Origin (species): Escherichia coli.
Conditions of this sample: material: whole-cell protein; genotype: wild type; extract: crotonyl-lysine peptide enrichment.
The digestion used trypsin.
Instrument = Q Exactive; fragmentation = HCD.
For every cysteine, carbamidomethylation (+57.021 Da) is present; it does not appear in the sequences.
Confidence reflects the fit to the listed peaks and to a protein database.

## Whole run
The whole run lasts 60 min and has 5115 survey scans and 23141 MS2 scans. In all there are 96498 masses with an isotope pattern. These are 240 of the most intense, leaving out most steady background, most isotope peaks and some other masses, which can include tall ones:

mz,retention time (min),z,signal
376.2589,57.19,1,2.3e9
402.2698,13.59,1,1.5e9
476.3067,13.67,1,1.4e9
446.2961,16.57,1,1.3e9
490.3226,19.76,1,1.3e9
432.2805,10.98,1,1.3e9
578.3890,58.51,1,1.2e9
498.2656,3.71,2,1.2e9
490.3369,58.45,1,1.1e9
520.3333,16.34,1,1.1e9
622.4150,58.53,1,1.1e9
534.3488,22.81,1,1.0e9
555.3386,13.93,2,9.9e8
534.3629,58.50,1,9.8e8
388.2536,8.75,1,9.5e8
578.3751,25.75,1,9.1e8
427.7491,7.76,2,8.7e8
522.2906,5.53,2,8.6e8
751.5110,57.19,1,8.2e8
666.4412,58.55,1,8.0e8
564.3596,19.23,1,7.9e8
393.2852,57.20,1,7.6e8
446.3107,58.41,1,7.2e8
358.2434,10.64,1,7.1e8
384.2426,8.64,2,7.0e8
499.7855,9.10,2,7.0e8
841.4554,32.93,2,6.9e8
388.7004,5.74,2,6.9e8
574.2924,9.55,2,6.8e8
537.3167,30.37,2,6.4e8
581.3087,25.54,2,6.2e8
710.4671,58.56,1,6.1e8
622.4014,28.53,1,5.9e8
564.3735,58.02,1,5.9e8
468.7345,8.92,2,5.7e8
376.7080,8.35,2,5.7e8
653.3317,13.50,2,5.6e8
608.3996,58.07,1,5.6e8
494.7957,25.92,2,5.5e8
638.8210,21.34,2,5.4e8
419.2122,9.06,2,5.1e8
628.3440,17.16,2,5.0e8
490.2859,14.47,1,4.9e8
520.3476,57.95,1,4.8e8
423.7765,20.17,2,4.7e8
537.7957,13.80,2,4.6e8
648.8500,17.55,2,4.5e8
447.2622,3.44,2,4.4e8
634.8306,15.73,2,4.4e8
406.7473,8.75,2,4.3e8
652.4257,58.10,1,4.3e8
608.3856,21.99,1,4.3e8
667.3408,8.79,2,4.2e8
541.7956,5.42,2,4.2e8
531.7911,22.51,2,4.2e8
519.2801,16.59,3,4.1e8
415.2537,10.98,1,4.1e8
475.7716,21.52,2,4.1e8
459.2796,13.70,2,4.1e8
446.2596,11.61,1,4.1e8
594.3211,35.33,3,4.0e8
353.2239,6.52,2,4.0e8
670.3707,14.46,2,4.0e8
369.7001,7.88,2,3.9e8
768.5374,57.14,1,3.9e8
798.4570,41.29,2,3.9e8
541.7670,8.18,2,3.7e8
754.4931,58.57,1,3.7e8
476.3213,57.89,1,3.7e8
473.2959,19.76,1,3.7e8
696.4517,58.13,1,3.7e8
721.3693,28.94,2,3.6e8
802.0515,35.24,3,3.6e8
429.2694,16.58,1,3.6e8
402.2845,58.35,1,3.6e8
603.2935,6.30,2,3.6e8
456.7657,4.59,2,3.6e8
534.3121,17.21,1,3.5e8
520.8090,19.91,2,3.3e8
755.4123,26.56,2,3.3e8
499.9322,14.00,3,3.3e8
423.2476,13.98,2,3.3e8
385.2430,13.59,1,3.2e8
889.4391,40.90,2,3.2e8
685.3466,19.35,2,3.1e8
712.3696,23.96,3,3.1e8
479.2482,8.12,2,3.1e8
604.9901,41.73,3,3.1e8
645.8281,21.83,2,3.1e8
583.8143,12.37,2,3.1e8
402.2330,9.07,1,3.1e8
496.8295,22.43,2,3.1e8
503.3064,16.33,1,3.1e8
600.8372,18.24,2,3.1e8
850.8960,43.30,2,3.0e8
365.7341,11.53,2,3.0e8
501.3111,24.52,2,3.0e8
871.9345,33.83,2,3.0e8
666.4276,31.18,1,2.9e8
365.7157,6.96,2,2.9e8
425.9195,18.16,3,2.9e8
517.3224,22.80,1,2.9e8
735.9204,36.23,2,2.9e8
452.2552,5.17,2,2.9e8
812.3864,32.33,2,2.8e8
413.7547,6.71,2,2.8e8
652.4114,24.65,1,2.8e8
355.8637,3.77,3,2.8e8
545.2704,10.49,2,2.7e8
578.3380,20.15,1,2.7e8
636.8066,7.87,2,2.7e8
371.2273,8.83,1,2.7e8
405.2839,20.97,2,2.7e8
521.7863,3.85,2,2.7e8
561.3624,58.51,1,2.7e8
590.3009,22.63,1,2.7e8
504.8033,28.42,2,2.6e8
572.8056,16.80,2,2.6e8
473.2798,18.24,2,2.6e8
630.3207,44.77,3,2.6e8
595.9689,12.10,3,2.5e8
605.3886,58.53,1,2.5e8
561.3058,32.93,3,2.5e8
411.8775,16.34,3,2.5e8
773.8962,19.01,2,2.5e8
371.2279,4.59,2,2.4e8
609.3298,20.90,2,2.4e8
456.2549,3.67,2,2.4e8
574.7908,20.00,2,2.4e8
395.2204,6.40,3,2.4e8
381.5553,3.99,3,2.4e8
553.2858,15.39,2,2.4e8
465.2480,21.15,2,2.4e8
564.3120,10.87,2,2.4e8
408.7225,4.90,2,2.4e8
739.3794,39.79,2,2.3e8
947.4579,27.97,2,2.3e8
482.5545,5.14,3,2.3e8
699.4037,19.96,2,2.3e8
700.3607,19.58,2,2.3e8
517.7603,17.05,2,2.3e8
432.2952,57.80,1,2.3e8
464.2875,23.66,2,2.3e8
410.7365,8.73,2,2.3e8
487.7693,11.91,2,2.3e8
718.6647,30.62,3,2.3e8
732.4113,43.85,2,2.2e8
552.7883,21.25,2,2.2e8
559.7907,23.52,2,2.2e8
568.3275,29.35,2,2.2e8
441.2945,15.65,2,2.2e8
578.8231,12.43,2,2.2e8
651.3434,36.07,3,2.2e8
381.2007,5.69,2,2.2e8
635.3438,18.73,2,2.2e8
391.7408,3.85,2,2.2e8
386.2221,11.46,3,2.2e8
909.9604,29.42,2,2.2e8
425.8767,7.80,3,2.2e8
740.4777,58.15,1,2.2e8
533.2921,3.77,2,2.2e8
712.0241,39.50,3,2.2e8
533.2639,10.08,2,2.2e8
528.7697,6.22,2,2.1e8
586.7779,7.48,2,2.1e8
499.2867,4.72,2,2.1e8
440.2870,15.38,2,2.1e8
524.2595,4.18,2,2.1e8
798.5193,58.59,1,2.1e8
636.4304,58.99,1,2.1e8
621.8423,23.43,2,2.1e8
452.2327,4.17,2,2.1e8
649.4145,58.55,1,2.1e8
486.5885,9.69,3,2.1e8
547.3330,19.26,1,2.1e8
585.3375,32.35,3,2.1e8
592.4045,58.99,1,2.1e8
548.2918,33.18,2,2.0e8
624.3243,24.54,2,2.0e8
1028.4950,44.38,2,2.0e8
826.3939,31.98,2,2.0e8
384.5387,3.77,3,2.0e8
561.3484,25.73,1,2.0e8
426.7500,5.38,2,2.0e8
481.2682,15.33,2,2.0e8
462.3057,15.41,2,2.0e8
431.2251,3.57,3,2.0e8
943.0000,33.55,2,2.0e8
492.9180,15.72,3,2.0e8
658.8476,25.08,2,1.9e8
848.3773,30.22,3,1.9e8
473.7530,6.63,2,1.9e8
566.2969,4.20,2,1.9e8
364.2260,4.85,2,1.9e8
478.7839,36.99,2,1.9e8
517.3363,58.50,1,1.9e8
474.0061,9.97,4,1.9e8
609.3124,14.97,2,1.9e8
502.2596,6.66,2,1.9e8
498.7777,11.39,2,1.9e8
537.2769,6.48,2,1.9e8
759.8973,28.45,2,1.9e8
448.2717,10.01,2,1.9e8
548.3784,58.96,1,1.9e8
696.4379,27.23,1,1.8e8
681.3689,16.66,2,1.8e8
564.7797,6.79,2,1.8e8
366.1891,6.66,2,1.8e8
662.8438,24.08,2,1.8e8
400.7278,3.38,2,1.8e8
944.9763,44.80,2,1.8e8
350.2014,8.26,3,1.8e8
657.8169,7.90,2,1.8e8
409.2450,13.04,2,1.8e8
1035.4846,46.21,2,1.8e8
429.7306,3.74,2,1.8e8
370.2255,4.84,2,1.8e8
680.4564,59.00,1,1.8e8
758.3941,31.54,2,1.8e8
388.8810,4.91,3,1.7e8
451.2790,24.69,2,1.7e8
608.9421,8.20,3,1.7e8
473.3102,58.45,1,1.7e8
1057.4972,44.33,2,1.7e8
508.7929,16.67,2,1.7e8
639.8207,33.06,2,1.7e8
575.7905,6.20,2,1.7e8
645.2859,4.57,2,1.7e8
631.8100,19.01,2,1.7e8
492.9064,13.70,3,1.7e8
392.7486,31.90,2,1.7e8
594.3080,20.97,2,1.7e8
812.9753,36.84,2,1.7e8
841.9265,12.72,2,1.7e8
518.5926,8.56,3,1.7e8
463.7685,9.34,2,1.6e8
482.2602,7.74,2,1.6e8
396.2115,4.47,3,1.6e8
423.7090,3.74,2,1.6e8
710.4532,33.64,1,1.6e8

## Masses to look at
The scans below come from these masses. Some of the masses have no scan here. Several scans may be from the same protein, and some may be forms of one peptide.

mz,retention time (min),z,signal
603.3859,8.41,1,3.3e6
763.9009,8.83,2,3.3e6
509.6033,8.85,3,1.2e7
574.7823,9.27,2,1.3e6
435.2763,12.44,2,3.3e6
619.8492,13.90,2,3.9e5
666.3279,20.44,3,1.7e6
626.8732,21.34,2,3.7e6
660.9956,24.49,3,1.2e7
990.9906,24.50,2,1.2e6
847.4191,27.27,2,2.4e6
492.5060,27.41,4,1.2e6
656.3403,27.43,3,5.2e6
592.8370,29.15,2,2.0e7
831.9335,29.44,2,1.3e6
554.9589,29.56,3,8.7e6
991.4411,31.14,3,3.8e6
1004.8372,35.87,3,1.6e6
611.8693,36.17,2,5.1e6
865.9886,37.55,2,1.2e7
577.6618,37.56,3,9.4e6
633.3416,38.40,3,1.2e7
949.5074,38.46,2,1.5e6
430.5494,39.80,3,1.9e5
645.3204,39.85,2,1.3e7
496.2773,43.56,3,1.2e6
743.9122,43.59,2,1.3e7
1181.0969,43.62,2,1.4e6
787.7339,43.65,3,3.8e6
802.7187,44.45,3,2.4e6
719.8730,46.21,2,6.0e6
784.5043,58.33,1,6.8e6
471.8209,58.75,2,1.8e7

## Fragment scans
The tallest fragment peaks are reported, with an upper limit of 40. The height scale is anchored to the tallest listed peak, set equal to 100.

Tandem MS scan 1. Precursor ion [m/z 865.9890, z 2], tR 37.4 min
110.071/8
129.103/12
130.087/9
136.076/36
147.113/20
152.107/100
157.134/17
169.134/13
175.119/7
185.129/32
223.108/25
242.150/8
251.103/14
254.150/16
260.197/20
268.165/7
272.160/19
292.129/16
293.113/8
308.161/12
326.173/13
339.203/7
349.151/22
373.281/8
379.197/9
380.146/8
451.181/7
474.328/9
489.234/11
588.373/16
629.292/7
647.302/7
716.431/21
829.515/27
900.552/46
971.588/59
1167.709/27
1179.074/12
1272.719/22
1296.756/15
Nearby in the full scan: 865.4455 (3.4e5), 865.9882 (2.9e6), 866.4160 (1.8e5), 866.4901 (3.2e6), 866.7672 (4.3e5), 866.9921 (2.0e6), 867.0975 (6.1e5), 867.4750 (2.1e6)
Sequence: LASYEK[Crotonyl]AALQNTILK - 99%
Marked peaks:
m/z 147.11: y1
m/z 260.20: y2
m/z 373.28: y3
m/z 474.33: y4
m/z 588.37: y5
m/z 716.43: y6
m/z 829.52: y7
m/z 900.55: y8
m/z 971.59: y9
m/z 1167.71: y10
m/z 1296.76: y11
m/z 185.13: b2
m/z 272.16: b3
m/z 129.10: y1-H2O
m/z 130.09: y1-NH3
m/z 254.15: b3-H2O
m/z 157.13: a2
m/z 223.11: internal SY-CO
m/z 242.15: internal LQ
m/z 251.10: internal SY
m/z 268.17: internal K[Crotonyl]A
m/z 293.11: internal YE
m/z 308.16: internal EK[Crotonyl]-H2O
m/z 326.17: internal EK[Crotonyl]
m/z 339.20: internal K[Crotonyl]AA
m/z 380.15: internal SYE
m/z 451.18: internal ASYE
m/z 489.23: internal YEK[Crotonyl]
m/z 136.08: immonium Y

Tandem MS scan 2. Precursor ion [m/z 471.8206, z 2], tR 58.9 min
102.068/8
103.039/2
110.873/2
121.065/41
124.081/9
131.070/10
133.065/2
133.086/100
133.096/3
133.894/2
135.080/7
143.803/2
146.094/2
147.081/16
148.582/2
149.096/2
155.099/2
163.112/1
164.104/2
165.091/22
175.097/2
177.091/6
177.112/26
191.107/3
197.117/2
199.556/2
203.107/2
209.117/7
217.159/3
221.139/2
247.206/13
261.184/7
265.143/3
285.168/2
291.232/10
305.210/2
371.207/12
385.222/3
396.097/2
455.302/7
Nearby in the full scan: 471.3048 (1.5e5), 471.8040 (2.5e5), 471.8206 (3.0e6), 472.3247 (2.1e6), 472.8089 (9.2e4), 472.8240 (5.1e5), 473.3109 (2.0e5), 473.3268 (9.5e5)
Sequence: none found

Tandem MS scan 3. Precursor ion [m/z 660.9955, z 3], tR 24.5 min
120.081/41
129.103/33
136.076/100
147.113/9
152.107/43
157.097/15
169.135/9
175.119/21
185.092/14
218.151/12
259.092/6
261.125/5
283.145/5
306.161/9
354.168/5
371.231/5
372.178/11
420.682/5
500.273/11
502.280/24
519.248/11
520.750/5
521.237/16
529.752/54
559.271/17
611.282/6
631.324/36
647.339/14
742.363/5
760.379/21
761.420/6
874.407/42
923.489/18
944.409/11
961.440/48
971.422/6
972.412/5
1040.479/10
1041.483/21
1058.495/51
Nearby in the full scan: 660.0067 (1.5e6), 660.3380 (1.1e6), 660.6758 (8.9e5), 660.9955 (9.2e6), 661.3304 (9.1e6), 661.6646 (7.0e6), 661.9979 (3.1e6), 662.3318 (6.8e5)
Sequence: IKEELFYPSNEEK[Crotonyl]MR - 98%
Marked peaks:
m/z 175.12: y1
m/z 306.16: y2
m/z 502.28: y3
m/z 631.32: y4
m/z 874.41: y6
m/z 961.44: y7
m/z 1058.50: y8
m/z 529.75: y8 2+
m/z 611.28: y9 2+
m/z 371.23: b3
m/z 500.27: b4
m/z 923.49: b7
m/z 742.36: y5-H2O
m/z 372.18: y5-NH3 2+
m/z 944.41: y7-NH3
m/z 1040.48: y8-H2O
m/z 1041.48: y8-NH3
m/z 520.75: y8-H2O 2+
m/z 521.24: y8-NH3 2+
m/z 157.10: internal PS-CO
m/z 185.09: internal PS
m/z 259.09: internal EE
m/z 261.13: internal YP
m/z 519.25: internal EELF
m/z 120.08: immonium F
m/z 136.08: immonium Y

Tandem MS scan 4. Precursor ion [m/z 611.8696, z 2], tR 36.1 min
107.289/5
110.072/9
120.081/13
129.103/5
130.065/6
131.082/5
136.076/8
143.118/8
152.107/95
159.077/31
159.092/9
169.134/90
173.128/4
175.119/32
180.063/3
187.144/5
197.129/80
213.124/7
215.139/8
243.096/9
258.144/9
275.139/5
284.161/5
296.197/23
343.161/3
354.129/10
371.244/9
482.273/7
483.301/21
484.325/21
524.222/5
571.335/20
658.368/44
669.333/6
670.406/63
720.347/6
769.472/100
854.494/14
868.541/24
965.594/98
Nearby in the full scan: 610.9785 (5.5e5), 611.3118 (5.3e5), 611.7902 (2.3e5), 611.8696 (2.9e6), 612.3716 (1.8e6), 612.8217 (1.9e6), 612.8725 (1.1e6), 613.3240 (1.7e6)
Sequence: TGVPVVWIK[Crotonyl]R - 99%
Marked peaks:
m/z 175.12: y1
m/z 371.24: y2
m/z 484.33: y3
m/z 670.41: y4
m/z 769.47: y5
m/z 868.54: y6
m/z 965.59: y7
m/z 483.30: y7 2+
m/z 159.08: b2
m/z 258.14: b3
m/z 131.08: a2
m/z 169.13: internal VP-CO
m/z 197.13: internal VP
m/z 296.20: internal VPV
m/z 159.09: immonium W

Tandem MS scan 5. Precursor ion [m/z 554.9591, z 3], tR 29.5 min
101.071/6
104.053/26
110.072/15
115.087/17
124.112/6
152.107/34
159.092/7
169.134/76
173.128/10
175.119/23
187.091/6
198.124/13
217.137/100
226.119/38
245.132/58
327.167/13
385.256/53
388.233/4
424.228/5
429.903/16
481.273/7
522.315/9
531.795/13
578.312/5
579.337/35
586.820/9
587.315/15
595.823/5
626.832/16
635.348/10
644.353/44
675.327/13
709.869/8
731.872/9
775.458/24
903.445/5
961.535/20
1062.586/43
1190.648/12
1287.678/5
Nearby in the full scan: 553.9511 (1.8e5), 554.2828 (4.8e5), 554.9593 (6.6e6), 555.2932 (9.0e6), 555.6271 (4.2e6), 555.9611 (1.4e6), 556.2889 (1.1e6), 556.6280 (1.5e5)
Sequence: IMMPQTWK[Crotonyl]GHPLR - 99%
Marked peaks:
m/z 175.12: y1
m/z 385.26: y3
m/z 522.32: y4
m/z 579.34: y5
m/z 775.46: y6
m/z 388.23: y6 2+
m/z 961.54: y7
m/z 481.27: y7 2+
m/z 1062.59: y8
m/z 531.80: y8 2+
m/z 1190.65: y9
m/z 595.82: y9 2+
m/z 644.35: y10 2+
m/z 429.90: y10 3+
m/z 709.87: y11 2+
m/z 245.13: b2
m/z 586.82: y9-H2O 2+
m/z 587.32: y9-NH3 2+
m/z 635.35: y10-H2O 2+
m/z 217.14: a2
m/z 198.12: internal PQ-CO
m/z 226.12: internal PQ
m/z 327.17: internal PQT
m/z 101.07: immonium Q
m/z 104.05: immonium M
m/z 110.07: immonium H
m/z 159.09: immonium W

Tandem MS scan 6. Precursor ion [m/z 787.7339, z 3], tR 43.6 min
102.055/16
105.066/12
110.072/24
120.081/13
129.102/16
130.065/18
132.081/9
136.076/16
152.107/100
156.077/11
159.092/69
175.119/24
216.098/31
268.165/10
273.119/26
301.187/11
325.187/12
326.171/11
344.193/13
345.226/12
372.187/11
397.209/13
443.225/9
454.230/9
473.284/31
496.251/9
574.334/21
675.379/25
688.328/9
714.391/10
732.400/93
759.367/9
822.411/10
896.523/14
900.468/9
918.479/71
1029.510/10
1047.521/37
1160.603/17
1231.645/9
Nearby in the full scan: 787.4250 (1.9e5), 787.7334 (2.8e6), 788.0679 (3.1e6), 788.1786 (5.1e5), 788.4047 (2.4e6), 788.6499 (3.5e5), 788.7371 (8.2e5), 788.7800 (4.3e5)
Sequence: SQGVAAYGAK[Crotonyl]EALEWGTTGAGLR - 99%
Marked peaks:
m/z 175.12: y1
m/z 345.23: y3
m/z 473.28: y5
m/z 574.33: y6
m/z 675.38: y7
m/z 732.40: y8
m/z 918.48: y9
m/z 1047.52: y10
m/z 1160.60: y11
m/z 1231.65: y12
m/z 216.10: b2
m/z 273.12: b3
m/z 372.19: b4
m/z 443.23: b5
m/z 714.39: y8-H2O
m/z 900.47: y9-H2O
m/z 1029.51: y10-H2O
m/z 496.25: b6-H2O
m/z 344.19: a4
m/z 268.17: internal AK[Crotonyl]
m/z 325.19: internal GAK[Crotonyl]
m/z 326.17: internal K[Crotonyl]E
m/z 397.21: internal AK[Crotonyl]E
m/z 454.23: internal GAK[Crotonyl]E
m/z 102.06: immonium E
m/z 136.08: immonium Y
m/z 159.09: immonium W

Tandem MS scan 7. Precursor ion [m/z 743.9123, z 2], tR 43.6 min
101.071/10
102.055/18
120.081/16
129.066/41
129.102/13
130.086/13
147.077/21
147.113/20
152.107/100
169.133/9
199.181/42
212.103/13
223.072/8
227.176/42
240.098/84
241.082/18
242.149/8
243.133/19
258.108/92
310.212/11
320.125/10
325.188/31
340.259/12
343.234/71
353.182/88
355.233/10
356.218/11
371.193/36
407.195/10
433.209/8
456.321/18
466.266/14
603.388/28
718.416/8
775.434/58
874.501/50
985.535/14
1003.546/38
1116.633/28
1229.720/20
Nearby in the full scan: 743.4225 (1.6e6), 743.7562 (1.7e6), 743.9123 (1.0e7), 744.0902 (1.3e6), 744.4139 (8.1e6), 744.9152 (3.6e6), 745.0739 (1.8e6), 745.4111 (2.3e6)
Sequence: EQLLEVGDFLK[Crotonyl]K - 99%
Marked peaks:
m/z 147.11: y1
m/z 343.23: y2
m/z 456.32: y3
m/z 603.39: y4
m/z 718.42: y5
m/z 775.43: y6
m/z 874.50: y7
m/z 1003.55: y8
m/z 1116.63: y9
m/z 1229.72: y10
m/z 258.11: b2
m/z 371.19: b3
m/z 129.10: y1-H2O
m/z 130.09: y1-NH3
m/z 985.54: y8-H2O
m/z 240.10: b2-H2O
m/z 241.08: b2-NH3
m/z 353.18: b3-H2O
m/z 466.27: b4-H2O
m/z 102.06: a1
m/z 199.18: internal LL-CO
m/z 227.18: internal LL
m/z 242.15: internal QL
m/z 243.13: internal LE
m/z 310.21: internal LK[Crotonyl]
m/z 320.13: internal GDF
m/z 355.23: internal QLL
m/z 356.22: internal LLE
m/z 433.21: internal GDFL
m/z 101.07: immonium Q
m/z 120.08: immonium F

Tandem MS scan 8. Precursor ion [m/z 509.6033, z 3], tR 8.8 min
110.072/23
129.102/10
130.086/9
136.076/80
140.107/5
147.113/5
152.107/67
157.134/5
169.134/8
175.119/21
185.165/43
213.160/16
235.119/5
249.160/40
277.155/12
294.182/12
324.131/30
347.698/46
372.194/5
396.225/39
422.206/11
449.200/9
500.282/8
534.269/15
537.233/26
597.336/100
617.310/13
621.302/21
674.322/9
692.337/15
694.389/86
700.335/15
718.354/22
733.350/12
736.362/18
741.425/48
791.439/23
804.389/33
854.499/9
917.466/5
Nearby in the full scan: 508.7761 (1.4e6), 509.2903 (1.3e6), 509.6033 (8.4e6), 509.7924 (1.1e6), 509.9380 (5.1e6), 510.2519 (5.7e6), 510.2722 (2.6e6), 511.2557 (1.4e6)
Sequence: ADHPLTTPPPK[Crotonyl]ER - 99%
Marked peaks:
m/z 175.12: y1
m/z 500.28: y3
m/z 597.34: y4
m/z 694.39: y5
m/z 347.70: y5 2+
m/z 791.44: y6
m/z 396.23: y6 2+
m/z 324.13: b3
m/z 534.27: b5
m/z 736.36: b7
m/z 617.31: b6-H2O
m/z 718.35: b7-H2O
m/z 235.12: internal HP
m/z 294.18: internal PK[Crotonyl]
m/z 110.07: immonium H

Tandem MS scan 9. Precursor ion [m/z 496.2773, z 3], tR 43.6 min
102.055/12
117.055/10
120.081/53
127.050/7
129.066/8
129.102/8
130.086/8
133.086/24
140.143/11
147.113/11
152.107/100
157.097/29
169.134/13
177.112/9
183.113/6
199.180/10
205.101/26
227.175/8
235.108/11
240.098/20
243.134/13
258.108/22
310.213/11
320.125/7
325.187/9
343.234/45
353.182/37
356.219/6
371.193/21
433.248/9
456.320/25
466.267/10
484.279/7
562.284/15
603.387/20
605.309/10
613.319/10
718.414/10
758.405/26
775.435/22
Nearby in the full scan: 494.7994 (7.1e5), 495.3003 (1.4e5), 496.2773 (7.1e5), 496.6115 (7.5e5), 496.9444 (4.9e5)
Same neutral mass as scan 7, in a different charge state and at about the same time. Recurring here: that scan's b2, b3, y1, y2, y3, y4, y5 and y6.
Sequence: EQLLEVGDFLK[Crotonyl]K - 99%
Marked peaks:
m/z 147.11: y1
m/z 343.23: y2
m/z 456.32: y3
m/z 603.39: y4
m/z 718.41: y5
m/z 775.44: y6
m/z 258.11: b2
m/z 371.19: b3
m/z 484.28: b4
m/z 613.32: b5
m/z 129.10: y1-H2O
m/z 130.09: y1-NH3
m/z 758.41: y6-NH3
m/z 240.10: b2-H2O
m/z 353.18: b3-H2O
m/z 466.27: b4-H2O
m/z 102.06: a1
m/z 157.10: internal VG
m/z 199.18: internal LL-CO
m/z 227.18: internal LL
m/z 243.13: internal LE
m/z 310.21: internal LK[Crotonyl]
m/z 320.13: internal GDF
m/z 356.22: internal LLE
m/z 120.08: immonium F

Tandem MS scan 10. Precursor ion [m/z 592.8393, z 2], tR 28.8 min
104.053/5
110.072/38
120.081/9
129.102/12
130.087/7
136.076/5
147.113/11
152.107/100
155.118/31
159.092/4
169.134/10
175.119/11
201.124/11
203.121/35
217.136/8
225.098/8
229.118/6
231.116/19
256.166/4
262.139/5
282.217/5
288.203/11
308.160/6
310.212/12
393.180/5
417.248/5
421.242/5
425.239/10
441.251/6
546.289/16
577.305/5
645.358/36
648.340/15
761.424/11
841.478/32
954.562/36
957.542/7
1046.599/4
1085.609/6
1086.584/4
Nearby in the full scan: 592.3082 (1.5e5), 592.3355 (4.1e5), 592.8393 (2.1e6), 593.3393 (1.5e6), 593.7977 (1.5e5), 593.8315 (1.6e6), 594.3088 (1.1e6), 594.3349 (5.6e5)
Sequence: VMLK[Crotonyl]VEELR - 99%
Marked peaks:
m/z 175.12: y1
m/z 288.20: y2
m/z 417.25: y3
m/z 546.29: y4
m/z 645.36: y5
m/z 841.48: y6
m/z 421.24: y6 2+
m/z 954.56: y7
m/z 1085.61: y8
m/z 231.12: b2
m/z 203.12: a2
m/z 425.24: internal K[Crotonyl]VE
m/z 441.25: internal MLK[Crotonyl]
m/z 104.05: immonium M

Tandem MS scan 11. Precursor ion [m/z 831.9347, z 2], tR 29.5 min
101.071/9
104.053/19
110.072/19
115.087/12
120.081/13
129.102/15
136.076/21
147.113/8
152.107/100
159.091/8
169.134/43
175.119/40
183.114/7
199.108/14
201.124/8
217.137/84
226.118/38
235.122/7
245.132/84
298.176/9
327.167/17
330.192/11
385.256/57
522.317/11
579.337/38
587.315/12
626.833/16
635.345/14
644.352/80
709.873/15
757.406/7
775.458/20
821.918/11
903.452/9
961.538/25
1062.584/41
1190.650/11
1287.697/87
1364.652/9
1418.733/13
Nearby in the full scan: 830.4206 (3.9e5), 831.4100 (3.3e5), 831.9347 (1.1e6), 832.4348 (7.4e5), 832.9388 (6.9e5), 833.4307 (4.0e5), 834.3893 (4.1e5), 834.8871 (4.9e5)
The same neutral mass as scan 5, in a different charge state and at about the same time. Shared peaks include scan 5's y4, y5, y6, y7, y8, y9, y10 2+ and y11 2+.
Sequence: IMMPQTWK[Crotonyl]GHPLR - 99%
Marked peaks:
m/z 175.12: y1
m/z 385.26: y3
m/z 522.32: y4
m/z 579.34: y5
m/z 775.46: y6
m/z 961.54: y7
m/z 1062.58: y8
m/z 1190.65: y9
m/z 1287.70: y10
m/z 644.35: y10 2+
m/z 1418.73: y11
m/z 709.87: y11 2+
m/z 245.13: b2
m/z 587.32: y9-NH3 2+
m/z 635.35: y10-H2O 2+
m/z 217.14: a2
m/z 226.12: internal PQ
m/z 235.12: internal HP
m/z 327.17: internal PQT
m/z 101.07: immonium Q
m/z 104.05: immonium M
m/z 110.07: immonium H
m/z 159.09: immonium W

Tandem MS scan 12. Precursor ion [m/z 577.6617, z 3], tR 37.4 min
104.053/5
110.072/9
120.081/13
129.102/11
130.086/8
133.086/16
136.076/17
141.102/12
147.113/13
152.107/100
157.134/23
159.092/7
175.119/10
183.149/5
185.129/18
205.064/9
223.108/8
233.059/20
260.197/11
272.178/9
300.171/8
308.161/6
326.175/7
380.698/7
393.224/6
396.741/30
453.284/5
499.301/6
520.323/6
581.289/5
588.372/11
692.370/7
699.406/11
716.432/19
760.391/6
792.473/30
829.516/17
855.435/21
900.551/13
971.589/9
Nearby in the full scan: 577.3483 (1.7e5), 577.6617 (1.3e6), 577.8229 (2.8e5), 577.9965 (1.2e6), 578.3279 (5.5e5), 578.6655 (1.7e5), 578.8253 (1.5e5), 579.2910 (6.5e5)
The same neutral mass as scan 1, at another charge and at about the same time. The peaks in common include scan 1's b2, y1, y2, y5, y6, y7, y8 and y9.
Sequence: LASYEK[Crotonyl]AALQNTILK - 99%
Marked peaks:
m/z 147.11: y1
m/z 260.20: y2
m/z 588.37: y5
m/z 716.43: y6
m/z 829.52: y7
m/z 900.55: y8
m/z 971.59: y9
m/z 185.13: b2
m/z 760.39: b6
m/z 380.70: b6 2+
m/z 129.10: y1-H2O
m/z 130.09: y1-NH3
m/z 699.41: y6-NH3
m/z 157.13: a2
m/z 136.08: immonium Y

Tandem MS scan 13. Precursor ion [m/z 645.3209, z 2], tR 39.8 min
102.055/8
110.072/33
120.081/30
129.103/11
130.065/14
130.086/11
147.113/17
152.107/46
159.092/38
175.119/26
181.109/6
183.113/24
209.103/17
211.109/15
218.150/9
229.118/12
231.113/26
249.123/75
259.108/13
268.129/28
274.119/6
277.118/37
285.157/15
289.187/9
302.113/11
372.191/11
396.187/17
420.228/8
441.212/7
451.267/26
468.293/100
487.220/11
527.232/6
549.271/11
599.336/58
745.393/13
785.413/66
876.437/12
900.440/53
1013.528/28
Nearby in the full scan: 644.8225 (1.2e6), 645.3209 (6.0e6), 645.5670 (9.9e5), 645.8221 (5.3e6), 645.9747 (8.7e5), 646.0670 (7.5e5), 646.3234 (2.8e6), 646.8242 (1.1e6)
Sequence: EFLDWMPK[Crotonyl]R - 99%
Marked peaks:
m/z 175.12: y1
m/z 468.29: y3
m/z 599.34: y4
m/z 785.41: y5
m/z 900.44: y6
m/z 1013.53: y7
m/z 277.12: b2
m/z 451.27: y3-NH3
m/z 259.11: b2-H2O
m/z 372.19: b3-H2O
m/z 487.22: b4-H2O
m/z 102.06: a1
m/z 249.12: a2
m/z 229.12: internal LD
m/z 274.12: internal DW-CO
m/z 302.11: internal DW
m/z 120.08: immonium F
m/z 159.09: immonium W

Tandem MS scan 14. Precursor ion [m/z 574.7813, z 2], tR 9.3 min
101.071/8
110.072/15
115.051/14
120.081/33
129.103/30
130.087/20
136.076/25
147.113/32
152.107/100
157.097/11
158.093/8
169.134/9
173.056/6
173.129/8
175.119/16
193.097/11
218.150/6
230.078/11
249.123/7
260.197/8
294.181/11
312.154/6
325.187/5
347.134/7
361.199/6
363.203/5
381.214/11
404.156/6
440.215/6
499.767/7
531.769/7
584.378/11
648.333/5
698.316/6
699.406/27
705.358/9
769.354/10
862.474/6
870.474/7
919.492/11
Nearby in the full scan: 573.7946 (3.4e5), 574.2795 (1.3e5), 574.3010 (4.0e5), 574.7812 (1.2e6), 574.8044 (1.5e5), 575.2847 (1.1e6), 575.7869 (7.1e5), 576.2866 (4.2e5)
Sequence: GGDGYDK[Crotonyl]QLK - 90%
Marked peaks:
m/z 147.11: y1
m/z 260.20: y2
m/z 584.38: y4
m/z 699.41: y5
m/z 862.47: y6
m/z 919.49: y7
m/z 115.05: b2
m/z 230.08: b3
m/z 129.10: y1-H2O
m/z 130.09: y1-NH3
m/z 440.22: internal DK[Crotonyl]Q
m/z 101.07: immonium Q
m/z 136.08: immonium Y

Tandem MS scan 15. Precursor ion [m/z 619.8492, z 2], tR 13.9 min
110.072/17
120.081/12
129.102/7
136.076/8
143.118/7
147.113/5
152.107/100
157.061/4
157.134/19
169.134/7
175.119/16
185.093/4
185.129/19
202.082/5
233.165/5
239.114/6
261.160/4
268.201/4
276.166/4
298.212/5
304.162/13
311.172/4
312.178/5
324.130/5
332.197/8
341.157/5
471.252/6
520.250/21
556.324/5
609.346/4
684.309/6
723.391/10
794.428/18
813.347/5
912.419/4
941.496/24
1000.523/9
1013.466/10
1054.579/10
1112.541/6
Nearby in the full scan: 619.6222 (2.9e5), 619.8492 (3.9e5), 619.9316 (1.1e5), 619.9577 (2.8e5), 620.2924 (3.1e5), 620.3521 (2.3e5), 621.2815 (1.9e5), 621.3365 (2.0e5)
Sequence: AIIFANTK[Crotonyl]HR - 90%
Marked peaks:
m/z 175.12: y1
m/z 312.18: y2
m/z 609.35: y4
m/z 723.39: y5
m/z 794.43: y6
m/z 941.50: y7
m/z 471.25: y7 2+
m/z 1054.58: y8
m/z 185.13: b2
m/z 298.21: b3
m/z 157.13: a2
m/z 332.20: internal IFA
m/z 110.07: immonium H
m/z 120.08: immonium F

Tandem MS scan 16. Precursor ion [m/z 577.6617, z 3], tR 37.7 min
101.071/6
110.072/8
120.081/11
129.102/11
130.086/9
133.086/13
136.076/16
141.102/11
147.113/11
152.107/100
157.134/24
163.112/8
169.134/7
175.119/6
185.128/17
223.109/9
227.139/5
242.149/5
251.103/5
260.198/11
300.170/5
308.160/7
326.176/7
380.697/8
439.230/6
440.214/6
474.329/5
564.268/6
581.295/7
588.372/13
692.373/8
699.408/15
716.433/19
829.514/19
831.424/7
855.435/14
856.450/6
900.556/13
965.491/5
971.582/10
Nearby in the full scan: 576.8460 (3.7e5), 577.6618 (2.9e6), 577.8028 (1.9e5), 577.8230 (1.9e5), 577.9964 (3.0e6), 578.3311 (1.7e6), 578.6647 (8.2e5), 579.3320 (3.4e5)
The same precursor as scan 12 and at about the same time. The peaks in common include scan 12's b6 2+, y1, y2, y5, y6, y7, y8 and y9.
Sequence: LASYEK[Crotonyl]AALQNTILK - 99%
Marked peaks:
m/z 147.11: y1
m/z 260.20: y2
m/z 474.33: y4
m/z 588.37: y5
m/z 716.43: y6
m/z 829.51: y7
m/z 900.56: y8
m/z 971.58: y9
m/z 185.13: b2
m/z 564.27: b5
m/z 380.70: b6 2+
m/z 831.42: b7
m/z 129.10: y1-H2O
m/z 130.09: y1-NH3
m/z 699.41: y6-NH3
m/z 157.13: a2
m/z 223.11: internal SY-CO
m/z 242.15: internal LQ
m/z 251.10: internal SY
m/z 101.07: immonium Q
m/z 136.08: immonium Y

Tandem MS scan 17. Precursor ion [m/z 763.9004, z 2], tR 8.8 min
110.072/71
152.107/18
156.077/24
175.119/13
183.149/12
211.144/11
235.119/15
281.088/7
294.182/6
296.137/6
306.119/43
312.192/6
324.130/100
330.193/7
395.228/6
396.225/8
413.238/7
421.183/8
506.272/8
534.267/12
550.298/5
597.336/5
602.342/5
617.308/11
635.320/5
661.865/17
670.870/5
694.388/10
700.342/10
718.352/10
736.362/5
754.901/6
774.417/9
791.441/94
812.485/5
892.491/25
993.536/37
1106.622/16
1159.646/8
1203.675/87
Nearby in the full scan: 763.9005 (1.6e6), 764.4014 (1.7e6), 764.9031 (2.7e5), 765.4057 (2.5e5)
Same neutral mass as scan 8, in a different charge state and at about the same time. The peaks in common include that scan's b3, b5, b7, y1, y4, y5, y6 and y6 2+.
Sequence: ADHPLTTPPPK[Crotonyl]ER - 99%
Marked peaks:
m/z 175.12: y1
m/z 597.34: y4
m/z 694.39: y5
m/z 791.44: y6
m/z 396.23: y6 2+
m/z 892.49: y7
m/z 993.54: y8
m/z 1106.62: y9
m/z 1203.68: y10
m/z 602.34: y10 2+
m/z 670.87: y11 2+
m/z 324.13: b3
m/z 421.18: b4
m/z 534.27: b5
m/z 635.32: b6
m/z 736.36: b7
m/z 774.42: y6-NH3
m/z 661.87: y11-H2O 2+
m/z 306.12: b3-H2O
m/z 617.31: b6-H2O
m/z 718.35: b7-H2O
m/z 296.14: a3
m/z 506.27: a5
m/z 754.90: precursor-H2O 2+
m/z 183.15: internal PL-CO
m/z 211.14: internal PL
m/z 235.12: internal HP
m/z 294.18: internal PK[Crotonyl]
m/z 312.19: internal PLT
m/z 413.24: internal PLTT
m/z 110.07: immonium H

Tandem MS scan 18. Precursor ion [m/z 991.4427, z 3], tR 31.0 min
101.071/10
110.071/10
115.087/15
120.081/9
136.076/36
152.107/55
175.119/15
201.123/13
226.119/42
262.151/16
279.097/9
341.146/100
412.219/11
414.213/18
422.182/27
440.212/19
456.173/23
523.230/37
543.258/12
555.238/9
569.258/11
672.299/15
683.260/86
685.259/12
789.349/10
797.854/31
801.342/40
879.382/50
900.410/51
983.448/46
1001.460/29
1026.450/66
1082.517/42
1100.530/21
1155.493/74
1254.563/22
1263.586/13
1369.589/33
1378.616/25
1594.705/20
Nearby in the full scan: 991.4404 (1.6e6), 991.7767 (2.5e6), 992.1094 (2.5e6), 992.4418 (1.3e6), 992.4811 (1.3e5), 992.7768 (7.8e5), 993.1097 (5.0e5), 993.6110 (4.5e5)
Sequence: LYHEEEVTVYDPQDVEFK[Crotonyl]CTCSR - 99%
Marked peaks:
m/z 175.12: y1
m/z 262.15: y2
m/z 422.18: y3
m/z 523.23: y4
m/z 683.26: y5
m/z 879.38: y6
m/z 1026.45: y7
m/z 1155.49: y8
m/z 1254.56: y9
m/z 1369.59: y10
m/z 1594.71: y12
m/z 797.85: y12 2+
m/z 414.21: b3
m/z 543.26: b4
m/z 672.30: b5
m/z 801.34: b6
m/z 900.41: b7
m/z 1001.46: b8
m/z 1100.53: b9
m/z 1263.59: b10
m/z 1378.62: b11
m/z 983.45: b8-H2O
m/z 1082.52: b9-H2O
m/z 201.12: internal VT
m/z 226.12: internal PQ
m/z 279.10: internal YD
m/z 341.15: internal DPQ
m/z 440.21: internal PQDV
m/z 456.17: internal DPQD
m/z 569.26: internal PQDVE
m/z 101.07: immonium Q
m/z 110.07: immonium H
m/z 120.08: immonium F
m/z 136.08: immonium Y

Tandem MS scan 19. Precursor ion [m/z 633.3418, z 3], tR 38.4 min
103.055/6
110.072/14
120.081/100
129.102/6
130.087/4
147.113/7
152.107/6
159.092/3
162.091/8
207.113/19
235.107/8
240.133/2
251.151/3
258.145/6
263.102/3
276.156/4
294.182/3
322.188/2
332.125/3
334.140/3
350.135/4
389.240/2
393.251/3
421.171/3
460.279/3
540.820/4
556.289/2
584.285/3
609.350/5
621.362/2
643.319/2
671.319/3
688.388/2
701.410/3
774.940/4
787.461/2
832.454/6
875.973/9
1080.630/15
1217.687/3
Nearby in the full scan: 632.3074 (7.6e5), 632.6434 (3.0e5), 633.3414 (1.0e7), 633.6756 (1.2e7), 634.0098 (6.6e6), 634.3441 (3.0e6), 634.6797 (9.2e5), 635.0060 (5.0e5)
Sequence: FSDFALHPK[Crotonyl]VVEALEK - 99%
Marked peaks:
m/z 147.11: y1
m/z 276.16: y2
m/z 389.24: y3
m/z 460.28: y4
m/z 688.39: y6
m/z 787.46: y7
m/z 1080.63: y9
m/z 540.82: y9 2+
m/z 1217.69: y10
m/z 609.35: y10 2+
m/z 701.41: y12 2+
m/z 774.94: y13 2+
m/z 832.45: y14 2+
m/z 875.97: y15 2+
m/z 235.11: b2
m/z 350.14: b3
m/z 129.10: y1-H2O
m/z 130.09: y1-NH3
m/z 258.15: y2-H2O
m/z 332.13: b3-H2O
m/z 207.11: a2
m/z 251.15: internal LH
m/z 263.10: internal DF
m/z 294.18: internal PK[Crotonyl]
m/z 322.19: internal ALH
m/z 334.14: internal DFA
m/z 393.25: internal PK[Crotonyl]V
m/z 421.17: internal SDFA
m/z 621.36: internal PK[Crotonyl]VVE
m/z 110.07: immonium H
m/z 120.08: immonium F

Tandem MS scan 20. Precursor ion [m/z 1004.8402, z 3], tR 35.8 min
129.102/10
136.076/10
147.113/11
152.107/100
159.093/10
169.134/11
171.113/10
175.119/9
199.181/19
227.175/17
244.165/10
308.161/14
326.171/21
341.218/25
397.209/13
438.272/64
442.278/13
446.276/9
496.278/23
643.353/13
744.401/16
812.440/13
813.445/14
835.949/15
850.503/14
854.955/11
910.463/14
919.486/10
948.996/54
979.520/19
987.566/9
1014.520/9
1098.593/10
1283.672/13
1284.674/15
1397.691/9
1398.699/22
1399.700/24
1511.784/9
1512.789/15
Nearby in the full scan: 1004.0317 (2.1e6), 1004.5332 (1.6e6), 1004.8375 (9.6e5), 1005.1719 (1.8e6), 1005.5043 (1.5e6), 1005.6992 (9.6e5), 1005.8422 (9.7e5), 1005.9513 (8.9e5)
Sequence: ILEQCLNNMPEGPFK[Crotonyl]ADHPLTTPPPK - 90%
Marked peaks:
m/z 147.11: y1
m/z 244.17: y2
m/z 341.22: y3
m/z 171.11: y3 2+
m/z 438.27: y4
m/z 850.50: y8
m/z 987.57: y9
m/z 835.95: y15 2+
m/z 949.00: y17 2+
m/z 1014.52: y18 2+
m/z 227.18: b2
m/z 129.10: y1-H2O
m/z 199.18: a2
m/z 397.21: internal TTPP

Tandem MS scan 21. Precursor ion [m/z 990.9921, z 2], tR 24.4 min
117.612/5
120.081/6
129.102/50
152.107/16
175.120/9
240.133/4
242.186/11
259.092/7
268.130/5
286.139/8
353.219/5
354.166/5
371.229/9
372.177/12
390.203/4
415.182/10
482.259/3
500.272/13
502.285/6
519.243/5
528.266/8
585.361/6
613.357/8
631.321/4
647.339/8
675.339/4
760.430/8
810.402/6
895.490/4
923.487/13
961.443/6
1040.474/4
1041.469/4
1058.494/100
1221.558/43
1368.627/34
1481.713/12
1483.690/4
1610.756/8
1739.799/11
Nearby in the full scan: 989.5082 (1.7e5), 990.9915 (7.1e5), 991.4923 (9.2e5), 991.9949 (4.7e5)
Same neutral mass as scan 3, at another charge and at about the same time. The peaks in common include that scan's b3, b4, b7, y1, y3, y4, y7 and y8.
Sequence: IKEELFYPSNEEK[Crotonyl]MR - 99%
Marked peaks:
m/z 175.12: y1
m/z 502.29: y3
m/z 631.32: y4
m/z 961.44: y7
m/z 1058.49: y8
m/z 1221.56: y9
m/z 1368.63: y10
m/z 1481.71: y11
m/z 1610.76: y12
m/z 1739.80: y13
m/z 242.19: b2
m/z 371.23: b3
m/z 500.27: b4
m/z 613.36: b5
m/z 760.43: b6
m/z 923.49: b7
m/z 1041.47: y8-NH3
m/z 353.22: b3-H2O
m/z 482.26: b4-H2O
m/z 585.36: a5
m/z 895.49: a7
m/z 259.09: internal EE
m/z 354.17: internal EEL-H2O
m/z 372.18: internal EEL
m/z 390.20: internal ELF
m/z 519.24: internal EELF
m/z 120.08: immonium F

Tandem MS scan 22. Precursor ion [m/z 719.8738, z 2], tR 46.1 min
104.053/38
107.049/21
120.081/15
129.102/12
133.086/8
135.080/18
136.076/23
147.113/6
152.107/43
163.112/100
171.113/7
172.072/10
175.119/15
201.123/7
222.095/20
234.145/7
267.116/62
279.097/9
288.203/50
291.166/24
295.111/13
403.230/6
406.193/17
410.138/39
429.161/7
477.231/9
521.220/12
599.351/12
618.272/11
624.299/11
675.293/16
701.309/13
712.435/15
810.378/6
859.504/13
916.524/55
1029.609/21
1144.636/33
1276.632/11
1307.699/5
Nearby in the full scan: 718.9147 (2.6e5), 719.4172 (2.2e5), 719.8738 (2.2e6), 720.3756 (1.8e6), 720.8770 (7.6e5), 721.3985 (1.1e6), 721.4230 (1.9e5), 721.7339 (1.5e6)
Sequence: MYDLGFIK[Crotonyl]DIR - 99%
Marked peaks:
m/z 175.12: y1
m/z 288.20: y2
m/z 403.23: y3
m/z 599.35: y4
m/z 712.44: y5
m/z 859.50: y6
m/z 916.52: y7
m/z 1029.61: y8
m/z 1144.64: y9
m/z 1307.70: y10
m/z 295.11: b2
m/z 410.14: b3
m/z 624.30: b10-NH3 2+
m/z 267.12: a2
m/z 171.11: internal LG
m/z 279.10: internal YD
m/z 104.05: immonium M
m/z 120.08: immonium F
m/z 136.08: immonium Y

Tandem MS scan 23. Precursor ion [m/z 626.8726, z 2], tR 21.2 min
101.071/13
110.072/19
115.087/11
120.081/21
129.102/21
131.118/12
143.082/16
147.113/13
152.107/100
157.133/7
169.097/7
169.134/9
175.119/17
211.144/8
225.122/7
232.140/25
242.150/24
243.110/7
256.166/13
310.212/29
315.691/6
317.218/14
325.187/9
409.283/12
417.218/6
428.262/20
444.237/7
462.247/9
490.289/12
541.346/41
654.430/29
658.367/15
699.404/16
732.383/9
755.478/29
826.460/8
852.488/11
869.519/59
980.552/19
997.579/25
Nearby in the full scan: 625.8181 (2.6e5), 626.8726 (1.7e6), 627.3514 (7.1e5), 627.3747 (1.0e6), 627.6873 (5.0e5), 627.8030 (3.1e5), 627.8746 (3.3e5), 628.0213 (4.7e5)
Sequence: AALQNTILK[Crotonyl]GR - 99%
Marked peaks:
m/z 175.12: y1
m/z 232.14: y2
m/z 428.26: y3
m/z 541.35: y4
m/z 654.43: y5
m/z 755.48: y6
m/z 869.52: y7
m/z 997.58: y8
m/z 143.08: b2
m/z 256.17: b3
m/z 852.49: y7-NH3
m/z 980.55: y8-NH3
m/z 490.29: y8-H2O 2+
m/z 115.09: a2
m/z 242.15: internal LQ
m/z 243.11: internal QN
m/z 310.21: internal LK[Crotonyl]
m/z 101.07: immonium Q

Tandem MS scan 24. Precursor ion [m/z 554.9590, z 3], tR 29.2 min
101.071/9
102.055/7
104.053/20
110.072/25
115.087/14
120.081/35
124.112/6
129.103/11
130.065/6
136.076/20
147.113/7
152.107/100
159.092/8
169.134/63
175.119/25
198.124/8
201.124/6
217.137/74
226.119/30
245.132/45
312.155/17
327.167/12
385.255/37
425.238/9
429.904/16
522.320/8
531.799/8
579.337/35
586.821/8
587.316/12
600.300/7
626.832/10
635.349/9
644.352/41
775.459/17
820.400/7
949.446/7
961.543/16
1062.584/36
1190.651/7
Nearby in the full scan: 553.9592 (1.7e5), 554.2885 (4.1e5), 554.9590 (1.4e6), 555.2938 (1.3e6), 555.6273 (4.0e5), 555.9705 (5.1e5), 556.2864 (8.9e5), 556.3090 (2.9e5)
Same precursor as scan 5 and at about the same time. Recurring here: that scan's y5, y6, y7, y8, y8 2+, y9, y10 2+ and y10 3+.
Sequence: IMMPQTWK[Crotonyl]GHPLR - 99%
Marked peaks:
m/z 175.12: y1
m/z 385.26: y3
m/z 522.32: y4
m/z 579.34: y5
m/z 775.46: y6
m/z 961.54: y7
m/z 1062.58: y8
m/z 531.80: y8 2+
m/z 1190.65: y9
m/z 644.35: y10 2+
m/z 429.90: y10 3+
m/z 245.13: b2
m/z 586.82: y9-H2O 2+
m/z 587.32: y9-NH3 2+
m/z 635.35: y10-H2O 2+
m/z 217.14: a2
m/z 198.12: internal PQ-CO
m/z 226.12: internal PQ
m/z 327.17: internal PQT
m/z 101.07: immonium Q
m/z 104.05: immonium M
m/z 110.07: immonium H
m/z 159.09: immonium W

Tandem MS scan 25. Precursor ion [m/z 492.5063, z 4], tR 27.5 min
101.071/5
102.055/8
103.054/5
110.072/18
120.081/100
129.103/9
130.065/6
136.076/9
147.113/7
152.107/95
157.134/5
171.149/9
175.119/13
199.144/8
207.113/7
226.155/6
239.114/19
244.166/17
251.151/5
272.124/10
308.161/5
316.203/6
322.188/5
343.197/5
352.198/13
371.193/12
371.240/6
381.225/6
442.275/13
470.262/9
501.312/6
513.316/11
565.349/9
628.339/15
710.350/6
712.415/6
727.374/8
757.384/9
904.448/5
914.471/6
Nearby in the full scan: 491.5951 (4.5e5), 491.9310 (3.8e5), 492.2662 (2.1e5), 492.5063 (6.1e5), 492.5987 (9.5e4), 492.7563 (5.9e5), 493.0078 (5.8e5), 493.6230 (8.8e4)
Sequence: THLTEQK[Crotonyl]FSDFALHPK - 99%
Marked peaks:
m/z 147.11: y1
m/z 244.17: y2
m/z 381.23: y3
m/z 565.35: y5
m/z 712.42: y6
m/z 914.47: y8
m/z 239.11: b2
m/z 352.20: b3
m/z 710.35: b6
m/z 129.10: y1-H2O
m/z 226.16: y2-H2O
m/z 322.19: internal ALH
m/z 101.07: immonium Q
m/z 102.06: immonium E
m/z 110.07: immonium H
m/z 120.08: immonium F

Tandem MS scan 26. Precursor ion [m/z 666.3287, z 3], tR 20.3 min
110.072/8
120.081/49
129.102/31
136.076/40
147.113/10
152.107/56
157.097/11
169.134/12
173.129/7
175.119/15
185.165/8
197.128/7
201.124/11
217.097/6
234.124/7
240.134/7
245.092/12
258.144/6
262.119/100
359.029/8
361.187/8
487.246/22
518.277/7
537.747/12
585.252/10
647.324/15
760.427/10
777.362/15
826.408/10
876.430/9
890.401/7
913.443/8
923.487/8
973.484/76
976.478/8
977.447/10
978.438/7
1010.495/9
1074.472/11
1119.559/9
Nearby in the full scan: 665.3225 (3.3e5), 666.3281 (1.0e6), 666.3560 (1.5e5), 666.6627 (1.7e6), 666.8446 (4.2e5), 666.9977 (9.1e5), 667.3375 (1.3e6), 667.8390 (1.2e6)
Compared with scan 21, this peptide measures about 15.99 Da heavier. The peaks in common include that scan's b6, b7 and y1. Moved by the same mass: scan 21's y3 to 518.28, y4 to 647.32, y7 to 977.45, y8 to 1074.47.
Sequence: IKEELFYPSNEEK[Crotonyl]M[Oxidation]R - 99%
Marked peaks:
m/z 175.12: y1
m/z 518.28: y3
m/z 647.32: y4
m/z 890.40: y6
m/z 977.45: y7
m/z 1074.47: y8
m/z 537.75: y8 2+
m/z 760.43: b6
m/z 923.49: b7
m/z 826.41: y6-CH4SO
m/z 913.44: y7-CH4SO
m/z 1010.50: y8-CH4SO
m/z 120.08: immonium F
m/z 136.08: immonium Y

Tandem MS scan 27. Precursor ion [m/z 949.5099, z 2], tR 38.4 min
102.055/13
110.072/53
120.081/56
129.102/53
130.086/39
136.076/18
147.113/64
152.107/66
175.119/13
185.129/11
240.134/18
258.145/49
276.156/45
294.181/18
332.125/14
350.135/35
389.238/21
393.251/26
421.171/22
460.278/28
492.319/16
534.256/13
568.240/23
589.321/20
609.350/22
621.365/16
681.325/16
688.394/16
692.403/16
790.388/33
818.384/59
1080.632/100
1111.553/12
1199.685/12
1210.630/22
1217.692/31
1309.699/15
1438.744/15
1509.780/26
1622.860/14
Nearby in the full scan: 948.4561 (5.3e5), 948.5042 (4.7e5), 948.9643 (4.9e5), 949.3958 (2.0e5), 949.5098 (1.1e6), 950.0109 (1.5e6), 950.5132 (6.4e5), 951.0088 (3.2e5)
Same neutral mass as scan 19, at another charge and at about the same time. Recurring here: scan 19's y1, y2, y3, y4, y6, y9, y10 and y10 2+.
Sequence: FSDFALHPK[Crotonyl]VVEALEK - 99%
Marked peaks:
m/z 147.11: y1
m/z 276.16: y2
m/z 389.24: y3
m/z 460.28: y4
m/z 589.32: y5
m/z 688.39: y6
m/z 1080.63: y9
m/z 1217.69: y10
m/z 609.35: y10 2+
m/z 350.14: b3
m/z 568.24: b5
m/z 681.33: b6
m/z 818.38: b7
m/z 1111.55: b9
m/z 1210.63: b10
m/z 1309.70: b11
m/z 1438.74: b12
m/z 1509.78: b13
m/z 1622.86: b14
m/z 129.10: y1-H2O
m/z 130.09: y1-NH3
m/z 258.15: y2-H2O
m/z 1199.69: y10-H2O
m/z 692.40: y12-H2O 2+
m/z 332.13: b3-H2O
m/z 790.39: a7
m/z 185.13: internal AL
m/z 294.18: internal PK[Crotonyl]
m/z 393.25: internal PK[Crotonyl]V
m/z 421.17: internal SDFA
m/z 492.32: internal PK[Crotonyl]VV
m/z 621.37: internal PK[Crotonyl]VVE
m/z 102.06: immonium E
m/z 110.07: immonium H
m/z 120.08: immonium F

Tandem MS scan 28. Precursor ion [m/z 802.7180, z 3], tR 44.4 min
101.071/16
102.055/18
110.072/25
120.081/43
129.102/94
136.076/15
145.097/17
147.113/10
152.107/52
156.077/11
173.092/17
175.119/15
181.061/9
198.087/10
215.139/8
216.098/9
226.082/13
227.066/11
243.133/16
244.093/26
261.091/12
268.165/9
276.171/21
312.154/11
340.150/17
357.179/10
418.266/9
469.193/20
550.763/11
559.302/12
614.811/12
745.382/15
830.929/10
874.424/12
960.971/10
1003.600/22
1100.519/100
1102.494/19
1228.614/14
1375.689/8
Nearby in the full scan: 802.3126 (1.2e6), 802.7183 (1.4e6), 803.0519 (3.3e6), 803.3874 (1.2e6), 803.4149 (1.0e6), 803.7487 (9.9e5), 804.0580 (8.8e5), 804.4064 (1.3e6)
Sequence: QDLEMEALTFKPEEWGMK[Crotonyl]R - 99%
Marked peaks:
m/z 175.12: y1
m/z 559.30: y4
m/z 745.38: y5
m/z 874.42: y6
m/z 1100.52: y8
m/z 550.76: y8 2+
m/z 1228.61: y9
m/z 614.81: y9 2+
m/z 1375.69: y10
m/z 830.93: y13 2+
m/z 960.97: y15 2+
m/z 244.09: b2
m/z 357.18: b3
m/z 243.13: y3-NH3 2+
m/z 226.08: b2-H2O
m/z 227.07: b2-NH3
m/z 340.15: b3-NH3
m/z 469.19: b4-NH3
m/z 101.07: a1
m/z 216.10: a2
m/z 215.14: internal LT
m/z 261.09: internal EM
m/z 276.17: internal FK
m/z 102.06: immonium E
m/z 120.08: immonium F

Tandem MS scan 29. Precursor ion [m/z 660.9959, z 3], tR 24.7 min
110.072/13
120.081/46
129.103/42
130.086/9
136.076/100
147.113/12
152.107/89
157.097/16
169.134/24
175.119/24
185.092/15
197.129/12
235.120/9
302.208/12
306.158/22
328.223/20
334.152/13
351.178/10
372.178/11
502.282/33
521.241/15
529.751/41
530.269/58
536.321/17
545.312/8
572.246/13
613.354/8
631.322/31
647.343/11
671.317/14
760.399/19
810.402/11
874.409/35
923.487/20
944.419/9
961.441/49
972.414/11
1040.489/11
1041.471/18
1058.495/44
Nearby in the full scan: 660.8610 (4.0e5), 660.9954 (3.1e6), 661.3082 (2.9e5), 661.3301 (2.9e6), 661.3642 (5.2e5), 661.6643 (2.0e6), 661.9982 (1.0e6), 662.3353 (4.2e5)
Same precursor as scan 3 and at about the same time. The peaks in common include that scan's y1, y2, y3, y4, y6, y7, y8 and y8 2+.
Sequence: IKEELFYPSNEEK[Crotonyl]MR - 98%
Marked peaks:
m/z 175.12: y1
m/z 306.16: y2
m/z 502.28: y3
m/z 631.32: y4
m/z 874.41: y6
m/z 961.44: y7
m/z 1058.50: y8
m/z 529.75: y8 2+
m/z 613.35: b5
m/z 923.49: b7
m/z 944.42: y7-NH3
m/z 1040.49: y8-H2O
m/z 1041.47: y8-NH3
m/z 521.24: y8-NH3 2+
m/z 157.10: internal PS-CO
m/z 185.09: internal PS
m/z 372.18: internal EEL
m/z 120.08: immonium F
m/z 136.08: immonium Y

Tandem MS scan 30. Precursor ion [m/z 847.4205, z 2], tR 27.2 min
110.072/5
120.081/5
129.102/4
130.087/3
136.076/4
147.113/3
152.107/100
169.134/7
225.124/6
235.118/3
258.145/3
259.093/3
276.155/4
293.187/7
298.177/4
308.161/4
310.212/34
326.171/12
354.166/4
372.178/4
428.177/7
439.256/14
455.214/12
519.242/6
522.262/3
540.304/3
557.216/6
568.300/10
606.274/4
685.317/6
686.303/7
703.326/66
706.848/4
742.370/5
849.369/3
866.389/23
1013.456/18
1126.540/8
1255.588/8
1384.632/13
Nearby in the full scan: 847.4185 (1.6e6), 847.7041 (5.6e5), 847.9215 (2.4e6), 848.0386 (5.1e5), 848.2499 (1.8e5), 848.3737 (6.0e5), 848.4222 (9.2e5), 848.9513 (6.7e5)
Sequence: IK[Crotonyl]EELFYPSNEEK - 99%
Marked peaks:
m/z 147.11: y1
m/z 276.16: y2
m/z 519.24: y4
m/z 606.27: y5
m/z 703.33: y6
m/z 866.39: y7
m/z 1013.46: y8
m/z 1126.54: y9
m/z 1255.59: y10
m/z 1384.63: y11
m/z 310.21: b2
m/z 439.26: b3
m/z 568.30: b4
m/z 129.10: y1-H2O
m/z 130.09: y1-NH3
m/z 258.15: y2-H2O
m/z 685.32: y6-H2O
m/z 686.30: y6-NH3
m/z 849.37: y7-NH3
m/z 293.19: b2-NH3
m/z 540.30: a4
m/z 259.09: internal EE
m/z 298.18: internal K[Crotonyl]E-CO
m/z 308.16: internal K[Crotonyl]E-H2O
m/z 326.17: internal K[Crotonyl]E
m/z 354.17: internal EEL-H2O
m/z 372.18: internal EEL
m/z 428.18: internal PSNE
m/z 455.21: internal K[Crotonyl]EE
m/z 557.22: internal PSNEE
m/z 120.08: immonium F
m/z 136.08: immonium Y

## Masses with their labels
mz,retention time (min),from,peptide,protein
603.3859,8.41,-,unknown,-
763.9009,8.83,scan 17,ADHPLTTPPPK[Crotonyl]ER,nuoC
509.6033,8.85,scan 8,ADHPLTTPPPK[Crotonyl]ER,nuoC
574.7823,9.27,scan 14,GGDGYDK[Crotonyl]QLK,rhlB
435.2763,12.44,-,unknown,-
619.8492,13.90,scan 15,AIIFANTK[Crotonyl]HR,rhlB
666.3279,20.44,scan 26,IKEELFYPSNEEK[Crotonyl]M[Oxidation]R,rhlB
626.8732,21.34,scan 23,AALQNTILK[Crotonyl]GR,nuoC
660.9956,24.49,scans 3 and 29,IKEELFYPSNEEK[Crotonyl]MR,rhlB
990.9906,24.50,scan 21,IKEELFYPSNEEK[Crotonyl]MR,rhlB
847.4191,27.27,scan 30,IK[Crotonyl]EELFYPSNEEK,rhlB
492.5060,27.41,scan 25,THLTEQK[Crotonyl]FSDFALHPK,rhlB
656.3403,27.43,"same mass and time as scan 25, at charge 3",THLTEQK[Crotonyl]FSDFALHPK,rhlB
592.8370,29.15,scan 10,VMLK[Crotonyl]VEELR,nuoC
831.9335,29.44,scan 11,IMMPQTWK[Crotonyl]GHPLR,nuoC
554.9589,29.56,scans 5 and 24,IMMPQTWK[Crotonyl]GHPLR,nuoC
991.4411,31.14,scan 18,LYHEEEVTVYDPQDVEFK[Crotonyl]CTCSR,hslO
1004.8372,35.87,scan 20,ILEQCLNNMPEGPFK[Crotonyl]ADHPLTTPPPK,nuoC
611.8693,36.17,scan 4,TGVPVVWIK[Crotonyl]R,nuoC
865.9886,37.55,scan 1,LASYEK[Crotonyl]AALQNTILK,nuoC
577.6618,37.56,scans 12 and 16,LASYEK[Crotonyl]AALQNTILK,nuoC
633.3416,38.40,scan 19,FSDFALHPK[Crotonyl]VVEALEK,rhlB
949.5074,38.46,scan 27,FSDFALHPK[Crotonyl]VVEALEK,rhlB
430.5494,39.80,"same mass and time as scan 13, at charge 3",EFLDWMPK[Crotonyl]R,nuoC
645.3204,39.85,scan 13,EFLDWMPK[Crotonyl]R,nuoC
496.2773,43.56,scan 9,EQLLEVGDFLK[Crotonyl]K,nuoC
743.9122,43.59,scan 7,EQLLEVGDFLK[Crotonyl]K,nuoC
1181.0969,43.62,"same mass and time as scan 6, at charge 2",SQGVAAYGAK[Crotonyl]EALEWGTTGAGLR,nuoC
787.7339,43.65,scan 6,SQGVAAYGAK[Crotonyl]EALEWGTTGAGLR,nuoC
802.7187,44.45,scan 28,QDLEMEALTFKPEEWGMK[Crotonyl]R,nuoC
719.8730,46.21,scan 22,MYDLGFIK[Crotonyl]DIR,rhlB
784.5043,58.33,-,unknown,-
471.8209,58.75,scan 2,unknown,-

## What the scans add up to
- Scans 1, 4, 5, 6, 7, 8, 9, 10, 11, 12, 13, 16, 17, 20, 23, 24 and 28: 11 peptides of NADH-quinone oxidoreductase subunit C/D (nuoC, Q8XCW9). These scans cover residues 45-66, 158-170, 190-208, 382-430, 467-475 and 480-507 of its 600 residues.
- Scans 3, 14, 15, 19, 21, 22, 25, 26, 27, 29 and 30: 7 peptides of ATP-dependent RNA helicase RhlB (rhlB, P0A8J8). These scans cover residues 4-26, 120-129, 170-180, 231-245 and 259-268 of its 421 residues.